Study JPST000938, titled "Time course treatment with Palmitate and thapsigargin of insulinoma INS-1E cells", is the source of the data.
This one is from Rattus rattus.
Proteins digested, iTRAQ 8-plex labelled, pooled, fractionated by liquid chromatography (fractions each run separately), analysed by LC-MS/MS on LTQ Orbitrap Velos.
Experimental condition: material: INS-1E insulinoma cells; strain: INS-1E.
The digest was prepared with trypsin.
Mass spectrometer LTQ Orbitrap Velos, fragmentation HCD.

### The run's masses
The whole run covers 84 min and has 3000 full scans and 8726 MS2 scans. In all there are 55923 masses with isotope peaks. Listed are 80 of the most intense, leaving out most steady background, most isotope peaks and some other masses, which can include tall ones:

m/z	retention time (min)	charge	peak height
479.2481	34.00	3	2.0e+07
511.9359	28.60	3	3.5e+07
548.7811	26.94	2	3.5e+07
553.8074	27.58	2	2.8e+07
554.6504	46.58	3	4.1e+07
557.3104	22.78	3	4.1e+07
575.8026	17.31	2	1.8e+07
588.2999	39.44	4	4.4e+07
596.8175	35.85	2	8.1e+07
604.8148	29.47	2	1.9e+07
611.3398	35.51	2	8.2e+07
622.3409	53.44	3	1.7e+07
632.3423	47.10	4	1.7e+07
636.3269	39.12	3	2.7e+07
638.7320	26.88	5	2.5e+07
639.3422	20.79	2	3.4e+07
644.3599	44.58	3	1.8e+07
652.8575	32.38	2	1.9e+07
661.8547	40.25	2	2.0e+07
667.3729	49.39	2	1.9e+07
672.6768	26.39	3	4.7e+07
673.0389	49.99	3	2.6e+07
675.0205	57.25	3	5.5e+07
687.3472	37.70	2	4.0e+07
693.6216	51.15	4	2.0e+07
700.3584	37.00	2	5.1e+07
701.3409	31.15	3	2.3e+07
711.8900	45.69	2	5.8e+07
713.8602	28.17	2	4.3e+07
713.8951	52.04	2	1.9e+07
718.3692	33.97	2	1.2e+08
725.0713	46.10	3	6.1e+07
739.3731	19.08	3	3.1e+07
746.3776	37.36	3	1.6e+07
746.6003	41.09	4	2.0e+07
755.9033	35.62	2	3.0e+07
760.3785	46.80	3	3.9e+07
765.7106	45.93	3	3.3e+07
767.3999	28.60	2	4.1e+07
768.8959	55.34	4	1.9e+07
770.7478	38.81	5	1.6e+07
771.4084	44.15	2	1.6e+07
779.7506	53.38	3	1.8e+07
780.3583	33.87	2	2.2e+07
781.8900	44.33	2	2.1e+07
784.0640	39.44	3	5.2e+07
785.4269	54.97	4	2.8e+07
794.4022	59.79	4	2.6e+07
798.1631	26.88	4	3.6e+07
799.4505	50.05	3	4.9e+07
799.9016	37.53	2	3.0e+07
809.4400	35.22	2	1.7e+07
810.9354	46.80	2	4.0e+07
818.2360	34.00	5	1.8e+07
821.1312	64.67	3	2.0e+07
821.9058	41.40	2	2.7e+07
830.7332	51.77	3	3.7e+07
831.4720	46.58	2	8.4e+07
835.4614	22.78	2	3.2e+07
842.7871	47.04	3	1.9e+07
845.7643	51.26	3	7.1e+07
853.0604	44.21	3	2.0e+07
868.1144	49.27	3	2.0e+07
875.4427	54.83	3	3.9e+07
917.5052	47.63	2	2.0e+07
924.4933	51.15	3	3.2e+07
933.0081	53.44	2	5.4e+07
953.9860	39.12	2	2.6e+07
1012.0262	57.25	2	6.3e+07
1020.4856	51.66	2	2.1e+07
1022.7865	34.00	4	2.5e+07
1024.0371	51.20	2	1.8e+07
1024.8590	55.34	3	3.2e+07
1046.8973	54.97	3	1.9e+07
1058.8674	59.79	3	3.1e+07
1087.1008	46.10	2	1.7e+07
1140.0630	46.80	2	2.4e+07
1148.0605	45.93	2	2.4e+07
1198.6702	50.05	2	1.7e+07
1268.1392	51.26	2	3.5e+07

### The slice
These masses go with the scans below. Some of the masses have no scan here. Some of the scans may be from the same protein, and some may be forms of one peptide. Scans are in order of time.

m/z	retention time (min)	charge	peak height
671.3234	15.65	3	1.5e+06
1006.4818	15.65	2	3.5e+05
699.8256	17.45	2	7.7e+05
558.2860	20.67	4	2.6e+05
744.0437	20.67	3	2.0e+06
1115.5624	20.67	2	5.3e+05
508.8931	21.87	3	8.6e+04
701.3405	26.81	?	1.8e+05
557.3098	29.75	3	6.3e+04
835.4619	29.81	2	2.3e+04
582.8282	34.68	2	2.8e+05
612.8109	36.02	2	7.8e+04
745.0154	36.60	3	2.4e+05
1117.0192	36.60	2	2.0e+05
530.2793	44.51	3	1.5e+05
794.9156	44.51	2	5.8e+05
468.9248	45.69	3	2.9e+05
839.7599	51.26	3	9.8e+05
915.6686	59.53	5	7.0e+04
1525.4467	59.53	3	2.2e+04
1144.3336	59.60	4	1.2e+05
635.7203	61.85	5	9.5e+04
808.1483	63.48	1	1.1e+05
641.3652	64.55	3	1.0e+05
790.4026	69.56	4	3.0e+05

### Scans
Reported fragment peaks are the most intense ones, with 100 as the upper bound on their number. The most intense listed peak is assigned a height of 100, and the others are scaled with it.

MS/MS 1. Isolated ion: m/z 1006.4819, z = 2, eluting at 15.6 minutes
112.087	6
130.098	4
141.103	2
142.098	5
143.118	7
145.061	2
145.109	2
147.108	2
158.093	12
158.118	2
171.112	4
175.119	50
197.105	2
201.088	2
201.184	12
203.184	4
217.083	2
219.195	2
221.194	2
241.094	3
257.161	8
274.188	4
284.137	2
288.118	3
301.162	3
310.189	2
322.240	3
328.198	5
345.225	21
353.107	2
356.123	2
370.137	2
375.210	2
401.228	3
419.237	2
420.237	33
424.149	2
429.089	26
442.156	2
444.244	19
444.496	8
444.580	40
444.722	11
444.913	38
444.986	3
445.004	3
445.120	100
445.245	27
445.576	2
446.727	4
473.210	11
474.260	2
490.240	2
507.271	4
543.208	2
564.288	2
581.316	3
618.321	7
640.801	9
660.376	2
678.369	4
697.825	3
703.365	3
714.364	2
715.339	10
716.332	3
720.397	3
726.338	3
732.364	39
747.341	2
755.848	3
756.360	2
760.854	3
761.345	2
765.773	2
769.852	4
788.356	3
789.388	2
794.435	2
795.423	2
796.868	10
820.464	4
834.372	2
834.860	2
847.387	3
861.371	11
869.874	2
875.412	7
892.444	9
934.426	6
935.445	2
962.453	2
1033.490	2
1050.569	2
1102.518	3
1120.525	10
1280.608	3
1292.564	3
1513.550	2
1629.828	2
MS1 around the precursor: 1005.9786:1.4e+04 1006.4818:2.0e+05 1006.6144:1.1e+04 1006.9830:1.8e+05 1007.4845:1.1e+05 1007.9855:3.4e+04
Best match: (itraq8)-DSGRGDSVSDNGSEAVR
Estimated confidence: 0.99
Source protein: Programmed cell death protein 4 (Pdcd4, Q9JID1, Rattus norvegicus)
Fragment matches:
imm(R-NH3) 112.087
int. AV-CO 143.118
int. SG 145.061
y1-NH3 158.093
int. AV 171.112
y1 175.119
int. EA 201.088
int. SE 217.083
y2-NH3 257.161
y2 274.188
int. SEA 288.118
int. SGR 301.162
y3-NH3 328.198
y3 345.225
b1 420.237
y4 474.260
b2 507.271
b3 564.288
y6 618.321
b10 2+ 640.801
b11 2+ 697.825
b4-NH3 703.365
y7-H2O 714.364
y7-NH3 715.339
y14-NH3 2+ 716.332
b4 720.397
b12 2+ 726.338
y7 732.364
b13-H2O 2+ 760.854
b13-NH3 2+ 761.345
b13 2+ 769.852
y16-NH3 2+ 788.356
y16 2+ 796.868
b14 2+ 834.372
b14 2+ iso1 834.860
y8 847.387
b15-NH3 2+ 861.371
b6-NH3 875.412
b6 892.444
y9 934.426
y9 iso1 935.445
b7-NH3 962.453
y10 1033.490
y11-H2O 1102.518
y11 1120.525
b10 1280.608
y13 1292.564

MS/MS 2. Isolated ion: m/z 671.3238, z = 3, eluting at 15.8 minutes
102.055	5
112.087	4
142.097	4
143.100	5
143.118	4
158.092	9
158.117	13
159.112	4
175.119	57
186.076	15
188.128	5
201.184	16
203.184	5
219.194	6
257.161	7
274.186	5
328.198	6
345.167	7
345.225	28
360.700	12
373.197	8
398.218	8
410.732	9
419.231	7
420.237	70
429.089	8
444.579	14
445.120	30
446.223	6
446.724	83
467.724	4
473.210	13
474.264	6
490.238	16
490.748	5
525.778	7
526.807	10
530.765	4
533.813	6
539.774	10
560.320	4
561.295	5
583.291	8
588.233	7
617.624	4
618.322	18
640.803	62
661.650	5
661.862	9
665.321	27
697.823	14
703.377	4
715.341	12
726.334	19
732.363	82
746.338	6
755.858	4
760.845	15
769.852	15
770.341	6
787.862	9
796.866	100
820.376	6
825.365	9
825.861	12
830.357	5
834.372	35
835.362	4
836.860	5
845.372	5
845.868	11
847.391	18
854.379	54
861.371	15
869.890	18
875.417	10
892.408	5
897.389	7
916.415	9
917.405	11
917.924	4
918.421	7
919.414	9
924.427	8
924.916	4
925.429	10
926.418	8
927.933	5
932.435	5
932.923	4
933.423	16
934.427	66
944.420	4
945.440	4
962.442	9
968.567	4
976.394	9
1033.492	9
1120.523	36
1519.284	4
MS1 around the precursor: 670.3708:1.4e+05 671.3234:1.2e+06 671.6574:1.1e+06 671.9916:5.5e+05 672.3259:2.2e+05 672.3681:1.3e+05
The same neutral mass as scan 1, in a different charge state and at about the same time. Recurring here: scan 1's y4, y6, y7, y8, y9, y10, y11 and y16 2+.
Best match: (itraq8)-DSGRGDSVSDNGSEAVR
Estimated confidence: 0.99
Source protein: Programmed cell death protein 4 (Pdcd4, Q9JID1, Rattus norvegicus)
Fragment matches:
imm(E) 102.055
imm(R-NH3) 112.087
y1-NH3 158.092
y1 175.119
y2-NH3 257.161
y2 274.186
y3-NH3 328.198
y3 345.225
b4 2+ 360.700
b1 420.237
b6 2+ 446.724
y4 474.264
b7 2+ 490.238
b7 2+ iso1 490.748
b8-H2O 2+ 530.765
b8 2+ 539.774
y5 561.295
b9 2+ 583.291
y6 618.322
b10 2+ 640.803
precursor-H2O 3+ 665.321
b11 2+ 697.823
b4-NH3 703.377
y7-NH3 715.341
b12 2+ 726.334
y7 732.363
b13-H2O 2+ 760.845
b13 2+ 769.852
b13 2+ iso1 770.341
y16-H2O 2+ 787.862
y16 2+ 796.866
b14-H2O 2+ 825.365
b14-NH3 2+ 825.861
y8-NH3 830.357
b14 2+ 834.372
y8 847.391
b15-NH3 2+ 861.371
b15 2+ 869.890
b6-NH3 875.417
y9-H2O 916.415
y9-NH3 917.405
y9-NH3 iso1 918.421
b16 2+ 919.414
y9 934.427
b7-NH3 962.442
y10 1033.492
y11 1120.523

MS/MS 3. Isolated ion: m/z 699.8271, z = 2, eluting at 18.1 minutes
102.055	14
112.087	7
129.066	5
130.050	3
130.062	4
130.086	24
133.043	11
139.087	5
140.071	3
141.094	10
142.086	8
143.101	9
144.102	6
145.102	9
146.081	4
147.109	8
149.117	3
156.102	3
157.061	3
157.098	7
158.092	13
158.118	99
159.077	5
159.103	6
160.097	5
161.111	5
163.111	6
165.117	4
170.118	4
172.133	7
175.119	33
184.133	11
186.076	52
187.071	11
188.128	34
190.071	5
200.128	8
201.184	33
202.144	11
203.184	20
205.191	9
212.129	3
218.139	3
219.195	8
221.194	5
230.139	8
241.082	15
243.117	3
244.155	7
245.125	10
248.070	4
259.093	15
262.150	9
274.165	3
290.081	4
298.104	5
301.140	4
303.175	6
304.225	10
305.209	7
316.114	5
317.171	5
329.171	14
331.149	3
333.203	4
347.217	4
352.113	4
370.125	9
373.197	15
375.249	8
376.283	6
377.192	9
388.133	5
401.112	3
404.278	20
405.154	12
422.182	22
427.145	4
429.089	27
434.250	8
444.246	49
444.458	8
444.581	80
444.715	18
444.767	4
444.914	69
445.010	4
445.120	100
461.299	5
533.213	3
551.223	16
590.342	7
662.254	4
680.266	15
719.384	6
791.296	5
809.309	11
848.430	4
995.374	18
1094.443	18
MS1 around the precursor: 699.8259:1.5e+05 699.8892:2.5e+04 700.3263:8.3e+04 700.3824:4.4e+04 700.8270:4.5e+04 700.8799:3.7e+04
Best match: (itraq8)-VGEEEEC(cam)SR
Estimated confidence: 0.99
Source protein: Myosin heavy chain 14 (Myh14, A0A8I6A9A3, Rattus norvegicus)
Fragment matches:
imm(E) 102.055
imm(R-NH3) 112.087
imm(C(cam)) 133.043
y1-NH3 158.092
y1 175.119
y2-NH3 245.125
y2 262.150
cleaved tag 305.209
a1 376.283
b1 404.278
y6 2+ 405.154
y3 422.182
b2 461.299
y4-H2O 533.213
y4 551.223
b3 590.342
y5-H2O 662.254
y5 680.266
b4 719.384
y6-H2O 791.296
y6 809.309
b5 848.430
y8 995.374

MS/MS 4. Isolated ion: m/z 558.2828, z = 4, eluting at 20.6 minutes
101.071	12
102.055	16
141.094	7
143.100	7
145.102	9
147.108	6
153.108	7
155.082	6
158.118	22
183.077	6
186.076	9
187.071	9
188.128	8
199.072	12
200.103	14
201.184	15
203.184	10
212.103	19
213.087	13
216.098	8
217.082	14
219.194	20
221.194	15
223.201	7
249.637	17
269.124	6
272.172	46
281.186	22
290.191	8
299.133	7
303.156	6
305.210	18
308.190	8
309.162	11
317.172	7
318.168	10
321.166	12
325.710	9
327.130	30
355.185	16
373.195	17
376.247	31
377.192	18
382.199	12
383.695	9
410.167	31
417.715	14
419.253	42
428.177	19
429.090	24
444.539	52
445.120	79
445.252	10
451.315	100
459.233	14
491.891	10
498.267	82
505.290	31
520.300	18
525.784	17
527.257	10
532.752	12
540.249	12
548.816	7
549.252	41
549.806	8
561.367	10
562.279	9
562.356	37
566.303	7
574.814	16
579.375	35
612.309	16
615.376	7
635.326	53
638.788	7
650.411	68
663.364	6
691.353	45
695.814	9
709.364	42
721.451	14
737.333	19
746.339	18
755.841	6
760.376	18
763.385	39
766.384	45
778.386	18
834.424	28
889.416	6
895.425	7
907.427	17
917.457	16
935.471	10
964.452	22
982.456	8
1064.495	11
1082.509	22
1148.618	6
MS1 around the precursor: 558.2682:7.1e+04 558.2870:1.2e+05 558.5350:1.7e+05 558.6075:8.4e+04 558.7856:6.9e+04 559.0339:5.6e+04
Best match: (itraq8)-NTDQATM(ox)PDNTAAQK(itraq8)
Estimated confidence: 0.99
Source protein: Myosin heavy chain 14 (Myh14, A0A8I6A9A3, Rattus norvegicus)
Fragment matches:
imm(Q) 101.071
y2 2+ 290.191
cleaved tag 305.210
y3 2+ 325.710
int. PDN 327.130
b1 419.253
int. PDNT 428.177
y1 451.315
b2 520.300
y2-H2O 561.367
y2-NH3 562.356
y8-NH3 2+ 566.303
y8 2+ 574.814
y2 579.375
b3 635.326
y3 650.411
y4 721.451
b4 763.385
b5 834.424
b6-H2O 917.457
b6 935.471
b7-H2O 1064.495
b7 1082.509
y8 1148.618

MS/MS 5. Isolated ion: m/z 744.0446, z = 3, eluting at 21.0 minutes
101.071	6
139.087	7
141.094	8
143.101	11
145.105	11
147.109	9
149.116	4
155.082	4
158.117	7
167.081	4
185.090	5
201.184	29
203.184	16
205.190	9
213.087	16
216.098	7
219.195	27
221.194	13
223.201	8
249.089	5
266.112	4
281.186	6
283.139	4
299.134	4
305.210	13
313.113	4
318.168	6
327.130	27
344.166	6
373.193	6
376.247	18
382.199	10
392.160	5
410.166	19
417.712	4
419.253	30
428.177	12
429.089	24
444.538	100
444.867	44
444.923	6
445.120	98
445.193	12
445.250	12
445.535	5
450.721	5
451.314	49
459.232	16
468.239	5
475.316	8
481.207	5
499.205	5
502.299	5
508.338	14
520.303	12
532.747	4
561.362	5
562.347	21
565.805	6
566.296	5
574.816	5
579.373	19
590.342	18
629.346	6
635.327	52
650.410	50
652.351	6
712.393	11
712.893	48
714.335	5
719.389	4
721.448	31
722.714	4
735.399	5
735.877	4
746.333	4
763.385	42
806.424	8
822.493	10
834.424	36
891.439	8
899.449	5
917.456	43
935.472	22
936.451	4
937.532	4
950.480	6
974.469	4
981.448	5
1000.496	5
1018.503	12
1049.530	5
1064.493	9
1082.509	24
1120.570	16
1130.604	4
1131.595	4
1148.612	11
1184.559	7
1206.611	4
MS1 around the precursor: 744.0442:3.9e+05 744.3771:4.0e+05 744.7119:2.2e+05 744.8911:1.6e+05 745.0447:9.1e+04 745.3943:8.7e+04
Same neutral mass as scan 4, in a different charge state and at about the same time. Shared peaks include scan 4's b6, b7, y1, y2, y3, y4, y8 and y8 2+.
Best match: (itraq8)-NTDQATM(ox)PDNTAAQK(itraq8)
Estimated confidence: 0.99
Source protein: Myosin heavy chain 14 (Myh14, A0A8I6A9A3, Rattus norvegicus)
Fragment matches:
imm(Q) 101.071
cleaved tag 305.210
int. PDN 327.130
b1 419.253
int. PDNT 428.177
y1 451.314
int. PDNTA 499.205
b2 520.303
y2-H2O 561.362
y2-NH3 562.347
y8-H2O 2+ 565.805
y8-NH3 2+ 566.296
y8 2+ 574.816
y2 579.373
b3 635.327
y3 650.410
y4 721.448
precursor-CH4SO 3+ 722.714
a4 735.399
b4 763.385
a5 806.424
y5 822.493
b5 834.424
b6-H2O 917.456
b6 935.472
b7-CH4SO 1018.503
b7-H2O 1064.493
b7 1082.509
y8-H2O 1130.604
y8-NH3 1131.595
y8 1148.612

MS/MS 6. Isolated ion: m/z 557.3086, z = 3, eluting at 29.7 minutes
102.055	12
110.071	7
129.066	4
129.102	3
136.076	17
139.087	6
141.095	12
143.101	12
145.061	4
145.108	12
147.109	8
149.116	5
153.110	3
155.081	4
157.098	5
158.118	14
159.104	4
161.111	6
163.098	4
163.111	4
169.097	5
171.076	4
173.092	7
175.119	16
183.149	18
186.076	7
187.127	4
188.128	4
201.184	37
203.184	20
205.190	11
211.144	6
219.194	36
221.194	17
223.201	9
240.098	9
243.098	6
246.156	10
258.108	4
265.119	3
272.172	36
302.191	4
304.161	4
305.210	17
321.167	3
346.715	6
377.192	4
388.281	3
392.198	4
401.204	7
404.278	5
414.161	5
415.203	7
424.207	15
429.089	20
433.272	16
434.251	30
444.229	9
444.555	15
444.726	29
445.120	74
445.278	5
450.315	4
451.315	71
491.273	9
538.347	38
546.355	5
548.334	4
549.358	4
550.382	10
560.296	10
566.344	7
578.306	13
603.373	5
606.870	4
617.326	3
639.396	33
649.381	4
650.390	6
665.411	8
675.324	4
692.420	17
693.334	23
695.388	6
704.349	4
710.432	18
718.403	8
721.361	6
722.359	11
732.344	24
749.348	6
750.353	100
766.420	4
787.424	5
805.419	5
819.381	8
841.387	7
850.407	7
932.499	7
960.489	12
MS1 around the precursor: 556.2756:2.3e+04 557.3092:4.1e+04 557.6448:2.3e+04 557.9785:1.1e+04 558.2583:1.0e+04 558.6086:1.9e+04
Best match: (itraq8)-EGSDGPLATSK(itraq8)
Estimated confidence: 0.99
Source protein: Signal recognition particle receptor subunit alpha (Srpra, Q3KRC3, Rattus norvegicus)
Fragment matches:
imm(E) 102.055
cleaved tag 305.210
y4-H2O 2+ 346.715
b1 434.251
y1 451.315
b2 491.273
y2 538.347
b3-H2O 560.296
b3 578.306
y3 639.396
b4-H2O 675.324
y4-H2O 692.420
b4 693.334
y4 710.432
a5 722.359
b5-H2O 732.344
b5 750.353
a7 932.499
b7 960.489

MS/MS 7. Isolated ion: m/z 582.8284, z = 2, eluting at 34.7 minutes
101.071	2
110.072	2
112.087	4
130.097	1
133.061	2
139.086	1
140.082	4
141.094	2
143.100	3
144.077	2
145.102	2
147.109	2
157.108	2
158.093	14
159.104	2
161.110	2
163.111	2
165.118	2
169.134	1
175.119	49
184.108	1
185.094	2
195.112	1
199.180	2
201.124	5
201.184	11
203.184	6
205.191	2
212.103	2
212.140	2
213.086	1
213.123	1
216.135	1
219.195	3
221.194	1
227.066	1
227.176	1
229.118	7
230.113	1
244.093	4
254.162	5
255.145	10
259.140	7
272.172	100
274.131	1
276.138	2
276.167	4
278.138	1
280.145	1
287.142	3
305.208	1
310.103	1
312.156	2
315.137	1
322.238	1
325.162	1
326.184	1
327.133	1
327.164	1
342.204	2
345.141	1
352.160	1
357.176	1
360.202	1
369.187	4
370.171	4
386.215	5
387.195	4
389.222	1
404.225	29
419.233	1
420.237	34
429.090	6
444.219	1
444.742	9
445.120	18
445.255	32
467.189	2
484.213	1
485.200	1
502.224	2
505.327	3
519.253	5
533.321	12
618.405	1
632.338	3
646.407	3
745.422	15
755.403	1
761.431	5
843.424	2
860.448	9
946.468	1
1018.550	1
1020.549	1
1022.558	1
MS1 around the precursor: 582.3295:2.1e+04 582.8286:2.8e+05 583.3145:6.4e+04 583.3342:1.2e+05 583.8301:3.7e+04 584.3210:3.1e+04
Best match: (itraq8)-DLLDQTR
Estimated confidence: 0.99
Source protein: Short transient receptor potential channel 4 (Trpc4, O35119, Rattus norvegicus)
Fragment matches:
imm(Q) 101.071
imm(R-NH3) 112.087
y1-H2O 157.108
y1-NH3 158.093
y1 175.119
y2-NH3 259.140
y2 276.167
cleaved tag 305.208
int. DQT-H2O 327.133
int. LLD 342.204
int. DQT 345.141
int. LDQ 357.176
y3-H2O 386.215
y3-NH3 387.195
y3 404.225
b1 420.237
y4-NH3 502.224
a2 505.327
y4 519.253
b2 533.321
y5 632.338
b3 646.407
y6 745.422
b4 761.431

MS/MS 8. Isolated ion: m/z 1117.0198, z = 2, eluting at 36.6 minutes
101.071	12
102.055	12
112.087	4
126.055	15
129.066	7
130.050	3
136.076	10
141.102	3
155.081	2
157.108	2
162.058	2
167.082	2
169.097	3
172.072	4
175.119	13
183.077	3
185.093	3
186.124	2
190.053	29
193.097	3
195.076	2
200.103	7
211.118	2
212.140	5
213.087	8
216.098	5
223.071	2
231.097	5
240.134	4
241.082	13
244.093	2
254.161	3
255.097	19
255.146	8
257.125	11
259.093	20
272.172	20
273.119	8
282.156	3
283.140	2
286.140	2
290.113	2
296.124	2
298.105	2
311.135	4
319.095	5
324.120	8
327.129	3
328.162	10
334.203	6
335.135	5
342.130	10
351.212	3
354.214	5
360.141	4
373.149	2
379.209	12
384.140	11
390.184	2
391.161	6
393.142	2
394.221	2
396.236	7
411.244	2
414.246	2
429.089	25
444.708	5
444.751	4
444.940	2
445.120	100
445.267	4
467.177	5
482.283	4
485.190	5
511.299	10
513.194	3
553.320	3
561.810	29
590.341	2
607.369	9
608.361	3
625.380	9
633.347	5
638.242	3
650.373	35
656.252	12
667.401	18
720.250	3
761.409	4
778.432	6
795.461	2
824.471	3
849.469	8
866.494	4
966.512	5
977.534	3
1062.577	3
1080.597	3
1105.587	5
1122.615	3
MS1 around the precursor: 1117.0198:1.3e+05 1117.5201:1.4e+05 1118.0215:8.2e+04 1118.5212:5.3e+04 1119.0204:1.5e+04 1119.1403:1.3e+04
Best match: (ac)-M(ox)EETNGYLDGAQAQPAARPR
Estimated confidence: 0.90
Source protein: Amino acid transporter (Slc1a4, A6JQ21, Rattus norvegicus)
Fragment matches:
imm(Q) 101.071
imm(E) 102.055
imm(R-NH3) 112.087
imm(Y) 136.076
y1-H2O 157.108
a1 162.058
y1 175.119
b1 190.053
int. PAA 240.134
int. DGA 244.093
y2-H2O 254.161
b2-CH4SO 255.097
y2-NH3 255.146
int. GAQ 257.125
y2 272.172
int. TNG 273.119
int. LDG 286.140
b2 319.095
int. QAQ 328.162
int. NGY 335.135
int. EET-H2O 342.130
int. EET 360.141
b3-CH4SO 384.140
int. PAAR 396.236
y3-NH3 411.244
y4-NH3 482.283
b4-CH4SO 485.190
y5-NH3 553.320
y11 2+ 561.810
y6-NH3 650.373
b6-CH4SO 656.252
y6 667.401
b6 720.250
y7-NH3 778.432
y7 795.461
y8-NH3 849.469
y8 866.494
y9-NH3 977.534
y11-NH3 1105.587
y11 1122.615

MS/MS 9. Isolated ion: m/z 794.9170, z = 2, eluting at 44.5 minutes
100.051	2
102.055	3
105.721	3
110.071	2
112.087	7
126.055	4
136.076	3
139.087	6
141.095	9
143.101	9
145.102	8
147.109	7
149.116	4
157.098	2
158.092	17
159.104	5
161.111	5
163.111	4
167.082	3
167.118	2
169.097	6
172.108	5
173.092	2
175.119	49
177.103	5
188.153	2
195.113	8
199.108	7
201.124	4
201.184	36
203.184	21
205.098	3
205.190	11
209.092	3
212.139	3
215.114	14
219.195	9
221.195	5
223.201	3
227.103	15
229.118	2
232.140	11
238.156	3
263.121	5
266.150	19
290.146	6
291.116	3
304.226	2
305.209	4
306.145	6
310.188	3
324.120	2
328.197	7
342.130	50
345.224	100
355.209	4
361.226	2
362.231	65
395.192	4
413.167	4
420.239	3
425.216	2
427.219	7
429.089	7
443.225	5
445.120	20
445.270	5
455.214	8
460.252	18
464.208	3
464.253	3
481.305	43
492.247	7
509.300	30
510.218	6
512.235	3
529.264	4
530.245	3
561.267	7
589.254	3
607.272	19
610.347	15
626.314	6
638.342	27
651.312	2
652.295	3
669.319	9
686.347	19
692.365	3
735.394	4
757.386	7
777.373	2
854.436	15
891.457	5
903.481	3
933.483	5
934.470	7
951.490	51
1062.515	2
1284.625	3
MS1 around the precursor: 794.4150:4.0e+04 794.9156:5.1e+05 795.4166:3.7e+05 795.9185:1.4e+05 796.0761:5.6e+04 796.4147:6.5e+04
Best match: (itraq8)-GFEPPAPEDLGR
Estimated confidence: 0.99
Source protein: DNA-directed RNA polymerase II subunit GRINL1A (Polr2m, Q91XQ4, Rattus norvegicus)
Fragment matches:
imm(E) 102.055
imm(R-NH3) 112.087
y1-NH3 158.092
int. PP-CO 167.118
int. PA 169.097
y1 175.119
int. PP 195.113
int. EP-CO 199.108
int. DL-CO 201.124
int. EP-H2O 209.092
y2-NH3 215.114
int. EP 227.103
int. DL 229.118
y2 232.140
int. PPA 266.150
cleaved tag 305.209
int. PED-H2O 324.120
y3-NH3 328.197
int. PED 342.130
y3 345.224
b1 362.231
int. EPPA 395.192
int. APED 413.167
y4-NH3 443.225
int. PEDL 455.214
y4 460.252
a2 481.305
int. PPAPE 492.247
b2 509.300
int. PAPED 510.218
int. PEDLG 512.235
int. PPAPED 607.272
a3 610.347
b3 638.342
y6-NH3 669.319
y6 686.347
b4 735.394
y7 757.386
y8 854.436
b6 903.481
y9-H2O 933.483
y9-NH3 934.470
y9 951.490
y10-H2O 1062.515

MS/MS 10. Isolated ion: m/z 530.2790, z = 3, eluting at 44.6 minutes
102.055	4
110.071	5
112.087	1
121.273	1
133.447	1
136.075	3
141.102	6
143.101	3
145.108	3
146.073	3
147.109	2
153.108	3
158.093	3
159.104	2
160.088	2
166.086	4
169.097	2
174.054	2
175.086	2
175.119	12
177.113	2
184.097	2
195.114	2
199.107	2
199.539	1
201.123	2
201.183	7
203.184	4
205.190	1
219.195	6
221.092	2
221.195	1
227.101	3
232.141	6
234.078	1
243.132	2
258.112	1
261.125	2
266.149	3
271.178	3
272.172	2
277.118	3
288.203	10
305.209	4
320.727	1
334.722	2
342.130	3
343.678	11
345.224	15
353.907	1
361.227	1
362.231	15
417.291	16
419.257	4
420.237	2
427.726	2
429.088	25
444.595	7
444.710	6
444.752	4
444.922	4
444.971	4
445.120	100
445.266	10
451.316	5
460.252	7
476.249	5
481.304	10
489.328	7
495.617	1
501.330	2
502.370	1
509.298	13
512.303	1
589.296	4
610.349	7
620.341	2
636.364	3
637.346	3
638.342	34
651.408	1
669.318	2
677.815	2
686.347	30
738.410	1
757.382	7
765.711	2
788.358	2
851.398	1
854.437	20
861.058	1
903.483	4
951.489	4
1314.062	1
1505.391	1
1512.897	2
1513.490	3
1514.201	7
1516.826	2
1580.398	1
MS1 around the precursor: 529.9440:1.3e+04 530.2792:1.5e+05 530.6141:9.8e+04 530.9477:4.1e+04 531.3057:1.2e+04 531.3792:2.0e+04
The same neutral mass as scan 9, in a different charge state and at about the same time. Recurring here: scan 9's y1, y2, y3, y4, y6, y7, y8 and y9.
Best match: (itraq8)-GFEPPAPEDLGR
Estimated confidence: 0.99
Source protein: DNA-directed RNA polymerase II subunit GRINL1A (Polr2m, Q91XQ4, Rattus norvegicus)
Fragment matches:
imm(E) 102.055
imm(R-NH3) 112.087
y1-NH3 158.093
y1 175.119
y2 232.141
int. PPA 266.149
cleaved tag 305.209
int. PED 342.130
y6 2+ 343.678
y3 345.224
b1 362.231
y8 2+ 427.726
y4 460.252
y9 2+ 476.249
a2 481.304
b2 509.298
y5 589.296
a3 610.349
b3-H2O 620.341
b3 638.342
y6-NH3 669.318
y6 686.347
y7 757.382
y8 854.437
b6 903.483
y9 951.489

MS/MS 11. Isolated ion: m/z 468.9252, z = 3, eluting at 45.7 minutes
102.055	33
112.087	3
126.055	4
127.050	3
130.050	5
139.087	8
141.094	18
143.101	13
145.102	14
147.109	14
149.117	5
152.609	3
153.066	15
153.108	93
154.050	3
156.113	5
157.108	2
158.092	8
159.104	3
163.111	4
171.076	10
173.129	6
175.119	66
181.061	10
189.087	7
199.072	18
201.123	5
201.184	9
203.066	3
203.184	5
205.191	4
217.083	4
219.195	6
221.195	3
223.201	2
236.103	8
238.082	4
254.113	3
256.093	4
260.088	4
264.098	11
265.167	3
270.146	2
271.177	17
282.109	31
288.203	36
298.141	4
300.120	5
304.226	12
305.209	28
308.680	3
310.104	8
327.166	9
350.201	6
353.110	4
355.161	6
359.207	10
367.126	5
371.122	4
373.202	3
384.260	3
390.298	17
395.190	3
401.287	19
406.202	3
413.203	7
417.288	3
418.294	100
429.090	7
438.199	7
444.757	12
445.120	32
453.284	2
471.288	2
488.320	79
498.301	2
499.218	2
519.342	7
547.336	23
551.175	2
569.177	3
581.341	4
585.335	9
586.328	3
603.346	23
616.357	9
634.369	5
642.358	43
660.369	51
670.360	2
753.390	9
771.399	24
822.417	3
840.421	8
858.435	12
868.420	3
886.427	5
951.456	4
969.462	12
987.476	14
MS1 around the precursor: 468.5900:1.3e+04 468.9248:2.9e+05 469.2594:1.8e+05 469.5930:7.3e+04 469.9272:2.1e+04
Best match: (itraq8)-LESE(-h2o)GDSLLR
Estimated confidence: 0.80
Could also be: (itraq8)-LESEGD(-h2o)SLLR - 0.05; none of these - 0.15
Source protein: Protein transport protein Sec31A (Sec31a, Q9Z2Q1, Rattus norvegicus)
Fragment matches under the best match:
imm(E) 102.055
imm(R-NH3) 112.087
y1-H2O 157.108
y1-NH3 158.092
int. SE(-h2o)-CO 171.076
int. SL-CO 173.129
y1 175.119
int. SE(-h2o)-H2O 181.061
int. ES-CO 189.087
int. SE(-h2o) 199.072
int. SL 201.123
int. DS 203.066
int. ES 217.083
int. SE(-h2o)G-H2O 238.082
int. SE(-h2o)G 256.093
int. GDS 260.088
y2-NH3 271.177
y2 288.203
cleaved tag 305.209
int. SE(-h2o)GD 371.122
y3-NH3 384.260
a1 390.298
y3 401.287
b1 418.294
y4-NH3 471.288
y4 488.320
a2 519.342
b2 547.336
y5-H2O 585.335
y5 603.346
b3-H2O 616.357
b3 634.369
y6-H2O 642.358
y6 660.369
y7-H2O 753.390
y7 771.399
y8-H2O 840.421
y8 858.435
y9-H2O 969.462
y9 987.476

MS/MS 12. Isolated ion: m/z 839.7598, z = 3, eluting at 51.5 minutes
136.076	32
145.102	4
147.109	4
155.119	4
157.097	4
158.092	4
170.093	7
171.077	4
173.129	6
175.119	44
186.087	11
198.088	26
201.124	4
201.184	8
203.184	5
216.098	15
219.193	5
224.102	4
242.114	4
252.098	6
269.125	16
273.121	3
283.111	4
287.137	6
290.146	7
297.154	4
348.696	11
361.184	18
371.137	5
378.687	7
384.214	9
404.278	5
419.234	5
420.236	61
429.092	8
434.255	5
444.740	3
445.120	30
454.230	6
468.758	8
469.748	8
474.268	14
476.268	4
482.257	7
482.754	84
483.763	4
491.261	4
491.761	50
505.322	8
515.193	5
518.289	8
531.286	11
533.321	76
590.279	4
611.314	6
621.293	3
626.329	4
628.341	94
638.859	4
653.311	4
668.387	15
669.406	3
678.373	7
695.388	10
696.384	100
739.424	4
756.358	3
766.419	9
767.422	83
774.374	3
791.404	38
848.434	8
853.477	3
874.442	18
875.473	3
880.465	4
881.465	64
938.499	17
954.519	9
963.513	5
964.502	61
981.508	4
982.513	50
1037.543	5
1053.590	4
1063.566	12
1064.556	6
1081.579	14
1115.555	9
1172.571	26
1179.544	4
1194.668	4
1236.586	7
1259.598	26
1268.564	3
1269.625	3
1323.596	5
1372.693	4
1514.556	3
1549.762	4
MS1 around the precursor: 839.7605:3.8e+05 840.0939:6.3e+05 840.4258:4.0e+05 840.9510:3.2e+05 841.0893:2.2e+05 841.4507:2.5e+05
Best match: (itraq8)-DLYANTVLSGGT(-h2o)TM(ox)YPGIADR
Estimated confidence: 0.40
Could also be: (itraq8)-DLYANTVLSGGTT(-h2o)M(ox)YPGIADR - 0.40; none of these - 0.20
Source protein: Actin, cytoplasmic 2 (Actg1, P63259, Rattus norvegicus) (or a close relative)
Fragment matches under the best match:
imm(Y) 136.076
y1-NH3 158.092
int. TV-CO 173.129
y1 175.119
int. AN 186.087
int. GGT(-h2o) 198.088
int. TV 201.124
int. NT 216.098
int. GT(-h2o)T-H2O 224.102
int. GT(-h2o)T 242.114
int. ANT-H2O 269.125
y2-NH3 273.121
int. ANT 287.137
y2 290.146
y3 361.184
b1 420.236
int. PGIAD 454.230
y4 474.268
a2 505.322
y5 531.286
b2 533.321
y11 2+ 590.279
y6-NH3 611.314
y6 628.341
a3 668.387
b3-H2O 678.373
b3 696.384
a4 739.424
b4 767.422
y7-NH3 774.374
y7 791.404
a5 853.477
y8-CH4SO 874.442
b5 881.465
a6 954.519
b6-H2O 964.502
b6 982.513
a7 1053.590
b7-H2O 1063.566
b7-NH3 1064.556
b7 1081.579
y11-CH4SO 1115.555
y12-CH4SO 1172.571
y11 1179.544
b8 1194.668
y13-CH4SO 1259.598
y13 1323.596
y14-CH4SO 1372.693

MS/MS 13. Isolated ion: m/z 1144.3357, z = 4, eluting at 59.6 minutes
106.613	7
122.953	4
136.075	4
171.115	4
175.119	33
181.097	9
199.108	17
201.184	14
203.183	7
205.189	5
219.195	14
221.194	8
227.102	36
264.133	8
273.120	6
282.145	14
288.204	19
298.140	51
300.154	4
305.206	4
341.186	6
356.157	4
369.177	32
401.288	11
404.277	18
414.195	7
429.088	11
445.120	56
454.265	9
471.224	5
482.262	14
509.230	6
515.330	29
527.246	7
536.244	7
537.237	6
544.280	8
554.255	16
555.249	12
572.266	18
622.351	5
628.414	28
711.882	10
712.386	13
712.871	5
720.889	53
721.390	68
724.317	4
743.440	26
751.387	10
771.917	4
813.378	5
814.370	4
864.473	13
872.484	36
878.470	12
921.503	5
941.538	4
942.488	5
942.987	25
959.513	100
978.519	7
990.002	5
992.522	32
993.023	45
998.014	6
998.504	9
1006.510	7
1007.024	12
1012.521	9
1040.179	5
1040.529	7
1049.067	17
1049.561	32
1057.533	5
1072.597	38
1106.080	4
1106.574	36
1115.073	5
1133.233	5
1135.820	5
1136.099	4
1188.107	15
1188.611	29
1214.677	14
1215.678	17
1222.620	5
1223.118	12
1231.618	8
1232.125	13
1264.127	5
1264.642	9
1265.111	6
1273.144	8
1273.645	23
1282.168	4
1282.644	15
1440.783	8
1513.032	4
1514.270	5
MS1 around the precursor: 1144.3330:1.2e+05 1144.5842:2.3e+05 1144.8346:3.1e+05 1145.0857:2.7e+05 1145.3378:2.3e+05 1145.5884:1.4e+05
Best match: (itraq8)-VW(diox)ELGGC(cam)ANK(itraq8)EVLDYSTPTTNGTPEAALSEDINLIR
Estimated confidence: 0.90
Source protein: Signal recognition particle receptor subunit alpha (Srpra, Q3KRC3, Rattus norvegicus)
Fragment matches:
imm(Y) 136.075
int. LG 171.115
y1 175.119
int. TP-H2O 181.097
int. TP 199.108
int. PE 227.102
int. TNG 273.120
int. ELG-H2O 282.145
y2 288.204
int. PEA 298.140
int. ELG 300.154
int. PEAA 369.177
y3 401.288
b1 404.277
int. PTTN 414.195
int. PTTNG 471.224
int. PEAAL 482.262
y4 515.330
int. PTTNGT 572.266
b2 622.351
y5 628.414
y13-H2O 2+ 711.882
y13-NH3 2+ 712.386
y13 2+ 720.889
y13 2+ iso1 721.390
y6 743.440
b3 751.387
b4 864.473
y7 872.484
b10 2+ 878.470
b5 921.503
y8-NH3 942.488
b11 2+ 942.987
y8 959.513
b6 978.519
b12 2+ 992.522
b12 2+ iso1 993.023
y19-NH3 2+ 998.014
y19-NH3 2+ iso1 998.504
y19 2+ 1006.510
y19 2+ iso1 1007.024
b13 2+ 1049.067
b13 2+ iso1 1049.561
y9 1072.597
b14 2+ 1106.574
b15 2+ 1188.107
b15 2+ iso1 1188.611
y11 1214.677
y11 iso1 1215.678
b16-H2O 2+ 1222.620
b16-NH3 2+ 1223.118
b16 2+ 1231.618
b16 2+ iso1 1232.125
b17-H2O 2+ 1273.144
b17-NH3 2+ 1273.645
b17 2+ 1282.168
y13 1440.783

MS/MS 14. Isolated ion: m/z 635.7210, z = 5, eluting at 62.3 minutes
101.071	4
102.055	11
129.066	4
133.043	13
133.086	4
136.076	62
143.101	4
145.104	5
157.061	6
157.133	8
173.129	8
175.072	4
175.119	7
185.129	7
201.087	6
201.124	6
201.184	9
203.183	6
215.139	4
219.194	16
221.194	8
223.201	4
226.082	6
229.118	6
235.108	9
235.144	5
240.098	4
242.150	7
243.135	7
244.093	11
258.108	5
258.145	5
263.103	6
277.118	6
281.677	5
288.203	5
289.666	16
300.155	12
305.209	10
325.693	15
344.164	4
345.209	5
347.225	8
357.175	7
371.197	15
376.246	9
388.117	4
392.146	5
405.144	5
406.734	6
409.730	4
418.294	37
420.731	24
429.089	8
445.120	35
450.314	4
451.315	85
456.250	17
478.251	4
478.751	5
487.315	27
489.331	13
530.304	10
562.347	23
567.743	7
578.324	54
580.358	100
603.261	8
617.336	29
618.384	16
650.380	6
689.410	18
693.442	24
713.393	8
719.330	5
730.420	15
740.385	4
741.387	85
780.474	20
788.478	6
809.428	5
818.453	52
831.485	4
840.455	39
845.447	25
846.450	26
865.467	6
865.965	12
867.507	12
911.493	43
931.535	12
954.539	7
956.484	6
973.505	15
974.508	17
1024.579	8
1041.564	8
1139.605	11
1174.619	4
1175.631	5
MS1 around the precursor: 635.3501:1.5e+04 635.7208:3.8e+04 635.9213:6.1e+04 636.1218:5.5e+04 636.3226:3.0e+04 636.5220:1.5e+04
Best match: (itraq8)-LC(cam)YVALDFEQEM(ox)ATAASSSSLEK(itraq8)
Estimated confidence: 0.99
Source protein: Actin, cytoplasmic 2 (Actg1, P63259, Rattus norvegicus) (or a close relative)
Fragment matches:
imm(Q) 101.071
imm(E) 102.055
imm(C(cam)) 133.043
imm(Y) 136.076
int. SS-H2O 157.061
int. AL-CO 157.133
int. SL-CO 173.129
int. SS 175.072
int. AL 185.129
int. SL 201.124
int. LE-CO 215.139
int. LD 229.118
int. DF-CO 235.108
int. EQ-H2O 240.098
int. LE 243.135
int. EQ 258.108
int. DF 263.103
int. FE 277.118
y2-H2O 2+ 281.677
int. ALD 300.155
cleaved tag 305.209
y3 2+ 347.225
int. DFE 392.146
int. QEM(ox) 405.144
b1 418.294
y1 451.315
y2-H2O 562.347
b2 578.324
y2 580.358
y3 693.442
a3 713.393
b3 741.387
y4 780.474
b4 840.455
y5 867.507
b5 911.493
y6 954.539
b6 1024.579
y7 1041.564
b7 1139.605
Apparently also in the isolation window: (itraq8)-ALEAELQDLSNQLR/3 at m/z 635.35, with y1 175.119, y2 288.203, b2 489.331, y4 530.304, y5 617.336, b4 689.410, y6 730.420, b5 818.453, y7 845.447, b6 931.535, y8 973.505, b8 1174.619

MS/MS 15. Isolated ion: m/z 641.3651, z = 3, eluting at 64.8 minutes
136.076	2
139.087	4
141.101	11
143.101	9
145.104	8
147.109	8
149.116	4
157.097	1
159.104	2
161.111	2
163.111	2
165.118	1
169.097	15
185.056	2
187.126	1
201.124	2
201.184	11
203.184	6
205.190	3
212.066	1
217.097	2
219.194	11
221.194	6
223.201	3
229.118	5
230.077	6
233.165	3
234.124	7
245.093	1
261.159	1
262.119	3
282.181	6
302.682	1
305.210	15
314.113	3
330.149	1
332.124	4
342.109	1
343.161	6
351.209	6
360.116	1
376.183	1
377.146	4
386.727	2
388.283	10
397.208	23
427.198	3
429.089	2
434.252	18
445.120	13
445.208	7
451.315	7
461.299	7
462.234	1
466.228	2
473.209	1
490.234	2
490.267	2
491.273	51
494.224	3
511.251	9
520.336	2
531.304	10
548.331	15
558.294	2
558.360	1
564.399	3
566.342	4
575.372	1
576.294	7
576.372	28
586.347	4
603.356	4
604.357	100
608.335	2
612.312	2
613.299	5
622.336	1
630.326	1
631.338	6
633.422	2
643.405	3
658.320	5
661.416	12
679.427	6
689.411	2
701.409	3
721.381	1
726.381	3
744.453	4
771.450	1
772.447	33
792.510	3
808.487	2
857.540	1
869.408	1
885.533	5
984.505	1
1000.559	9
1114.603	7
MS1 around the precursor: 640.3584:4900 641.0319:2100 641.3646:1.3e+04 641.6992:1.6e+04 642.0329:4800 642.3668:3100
Best match: none found

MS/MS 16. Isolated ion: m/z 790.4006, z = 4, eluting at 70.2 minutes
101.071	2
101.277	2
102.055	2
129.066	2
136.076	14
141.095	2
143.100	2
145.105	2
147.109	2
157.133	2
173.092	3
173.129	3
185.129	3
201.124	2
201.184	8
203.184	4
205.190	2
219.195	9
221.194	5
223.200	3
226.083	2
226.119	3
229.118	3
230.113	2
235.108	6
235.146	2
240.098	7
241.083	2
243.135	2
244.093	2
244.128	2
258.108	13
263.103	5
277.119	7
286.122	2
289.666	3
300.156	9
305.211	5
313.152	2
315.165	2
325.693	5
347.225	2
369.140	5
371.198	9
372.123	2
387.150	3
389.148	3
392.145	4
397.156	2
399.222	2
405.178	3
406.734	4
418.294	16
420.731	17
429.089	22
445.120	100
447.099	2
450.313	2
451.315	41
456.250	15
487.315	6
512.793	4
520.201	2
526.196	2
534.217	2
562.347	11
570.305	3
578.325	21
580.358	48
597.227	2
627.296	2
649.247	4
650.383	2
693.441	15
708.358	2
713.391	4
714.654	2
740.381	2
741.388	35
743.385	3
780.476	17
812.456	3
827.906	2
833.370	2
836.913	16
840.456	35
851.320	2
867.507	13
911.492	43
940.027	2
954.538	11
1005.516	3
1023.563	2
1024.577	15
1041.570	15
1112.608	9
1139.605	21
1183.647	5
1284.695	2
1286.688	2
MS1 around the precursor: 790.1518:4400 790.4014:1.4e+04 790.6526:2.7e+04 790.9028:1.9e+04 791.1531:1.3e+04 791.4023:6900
Relative to scan 14, the neutral mass is about 16.00 Da lighter. The peaks in common include that scan's y1, y2, y3, y3 2+, y4, y5, y6 and y7.
Best match: (itraq8)-LC(cam)YVALDFEQEMATAASSSSLEK(itraq8)
Estimated confidence: 0.99
Source protein: Actin, cytoplasmic 2 (Actg1, P63259, Rattus norvegicus) (or a close relative)
Fragment matches:
imm(Q) 101.071
imm(E) 102.055
imm(Y) 136.076
int. AL-CO 157.133
int. AT 173.092
int. SL-CO 173.129
int. AL 185.129
int. SL 201.124
int. ATA-H2O 226.119
int. LD 229.118
int. AAS 230.113
int. DF-CO 235.108
int. EQ-H2O 240.098
int. LE 243.135
int. ATA 244.128
int. EQ 258.108
int. DF 263.103
int. FE 277.119
int. ALD 300.156
cleaved tag 305.211
int. ATAA 315.165
y3 2+ 347.225
int. EQE-H2O 369.140
int. EQE 387.150
int. QEM 389.148
int. DFE 392.145
int. VALD 399.222
int. FEQ 405.178
b1 418.294
y1 451.315
int. DFEQ 520.201
int. FEQE 534.217
y2-H2O 562.347
b2 578.325
y2 580.358
y3 693.441
a3 713.391
b3 741.388
y4 780.476
a4 812.456
b4 840.456
y5 867.507
b5 911.492
y6 954.538
y7-H2O 1023.563
b6 1024.577
y7 1041.570
y8 1112.608
b7 1139.605
y9 1183.647
y10 1284.695

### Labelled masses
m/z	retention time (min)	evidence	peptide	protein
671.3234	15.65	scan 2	(itraq8)-DSGRGDSVSDNGSEAVR	Pdcd4
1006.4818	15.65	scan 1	(itraq8)-DSGRGDSVSDNGSEAVR	Pdcd4
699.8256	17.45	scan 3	(itraq8)-VGEEEEC(cam)SR	Myh14
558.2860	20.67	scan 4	(itraq8)-NTDQATM(ox)PDNTAAQK(itraq8)	Myh14
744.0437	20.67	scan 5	(itraq8)-NTDQATM(ox)PDNTAAQK(itraq8)	Myh14
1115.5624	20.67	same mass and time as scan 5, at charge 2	(itraq8)-NTDQATM(ox)PDNTAAQK(itraq8)	Myh14
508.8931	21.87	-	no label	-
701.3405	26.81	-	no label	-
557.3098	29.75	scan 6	(itraq8)-EGSDGPLATSK(itraq8)	Srpra
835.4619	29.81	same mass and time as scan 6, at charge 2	(itraq8)-EGSDGPLATSK(itraq8)	Srpra
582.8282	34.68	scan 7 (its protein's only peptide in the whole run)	(itraq8)-DLLDQTR	Trpc4 (rests on one peptide)
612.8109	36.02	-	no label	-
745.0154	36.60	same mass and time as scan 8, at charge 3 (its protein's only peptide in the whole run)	(ac)-M(ox)EETNGYLDGAQAQPAARPR	Slc1a4 (rests on one peptide)
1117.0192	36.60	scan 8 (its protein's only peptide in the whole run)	(ac)-M(ox)EETNGYLDGAQAQPAARPR	Slc1a4 (rests on one peptide)
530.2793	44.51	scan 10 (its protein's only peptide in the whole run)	(itraq8)-GFEPPAPEDLGR	Polr2m (rests on one peptide)
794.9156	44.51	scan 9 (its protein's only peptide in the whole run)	(itraq8)-GFEPPAPEDLGR	Polr2m (rests on one peptide)
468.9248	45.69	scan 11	(itraq8)-LESE(-h2o)GDSLLR (site uncertain)	Sec31a
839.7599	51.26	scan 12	(itraq8)-DLYANTVLSGGT(-h2o)TM(ox)YPGIADR (site uncertain)	Actg1 (or a close relative)
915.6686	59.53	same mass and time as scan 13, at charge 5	(itraq8)-VW(diox)ELGGC(cam)ANK(itraq8)EVLDYSTPTTNGTPEAALSEDINLIR	Srpra
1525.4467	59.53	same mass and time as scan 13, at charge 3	(itraq8)-VW(diox)ELGGC(cam)ANK(itraq8)EVLDYSTPTTNGTPEAALSEDINLIR	Srpra
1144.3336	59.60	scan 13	(itraq8)-VW(diox)ELGGC(cam)ANK(itraq8)EVLDYSTPTTNGTPEAALSEDINLIR	Srpra
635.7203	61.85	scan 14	(itraq8)-LC(cam)YVALDFEQEM(ox)ATAASSSSLEK(itraq8)	Actg1 (or a close relative)
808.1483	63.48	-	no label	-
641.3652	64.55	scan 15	no label	-
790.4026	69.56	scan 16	(itraq8)-LC(cam)YVALDFEQEMATAASSSSLEK(itraq8)	Actg1 (or a close relative)

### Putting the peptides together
- Scans 3, 4 and 5: 2 peptides of Myosin heavy chain 14 (Myh14, A0A8I6A9A3, Rattus norvegicus). These scans cover residues 389-403 and 993-1001 of its 2041 residues.
- Scans 6 and 13: 2 peptides of Signal recognition particle receptor subunit alpha (Srpra, Q3KRC3, Rattus norvegicus). These scans cover residues 175-185 and 246-281 of its 636 residues.
- Scans 12, 14 and 16: 2 peptides of Actin, cytoplasmic 2 (Actg1, P63259, Rattus norvegicus). These scans cover residues 216-238 and 292-312 of its 375 residues. Each could also come from a close relative.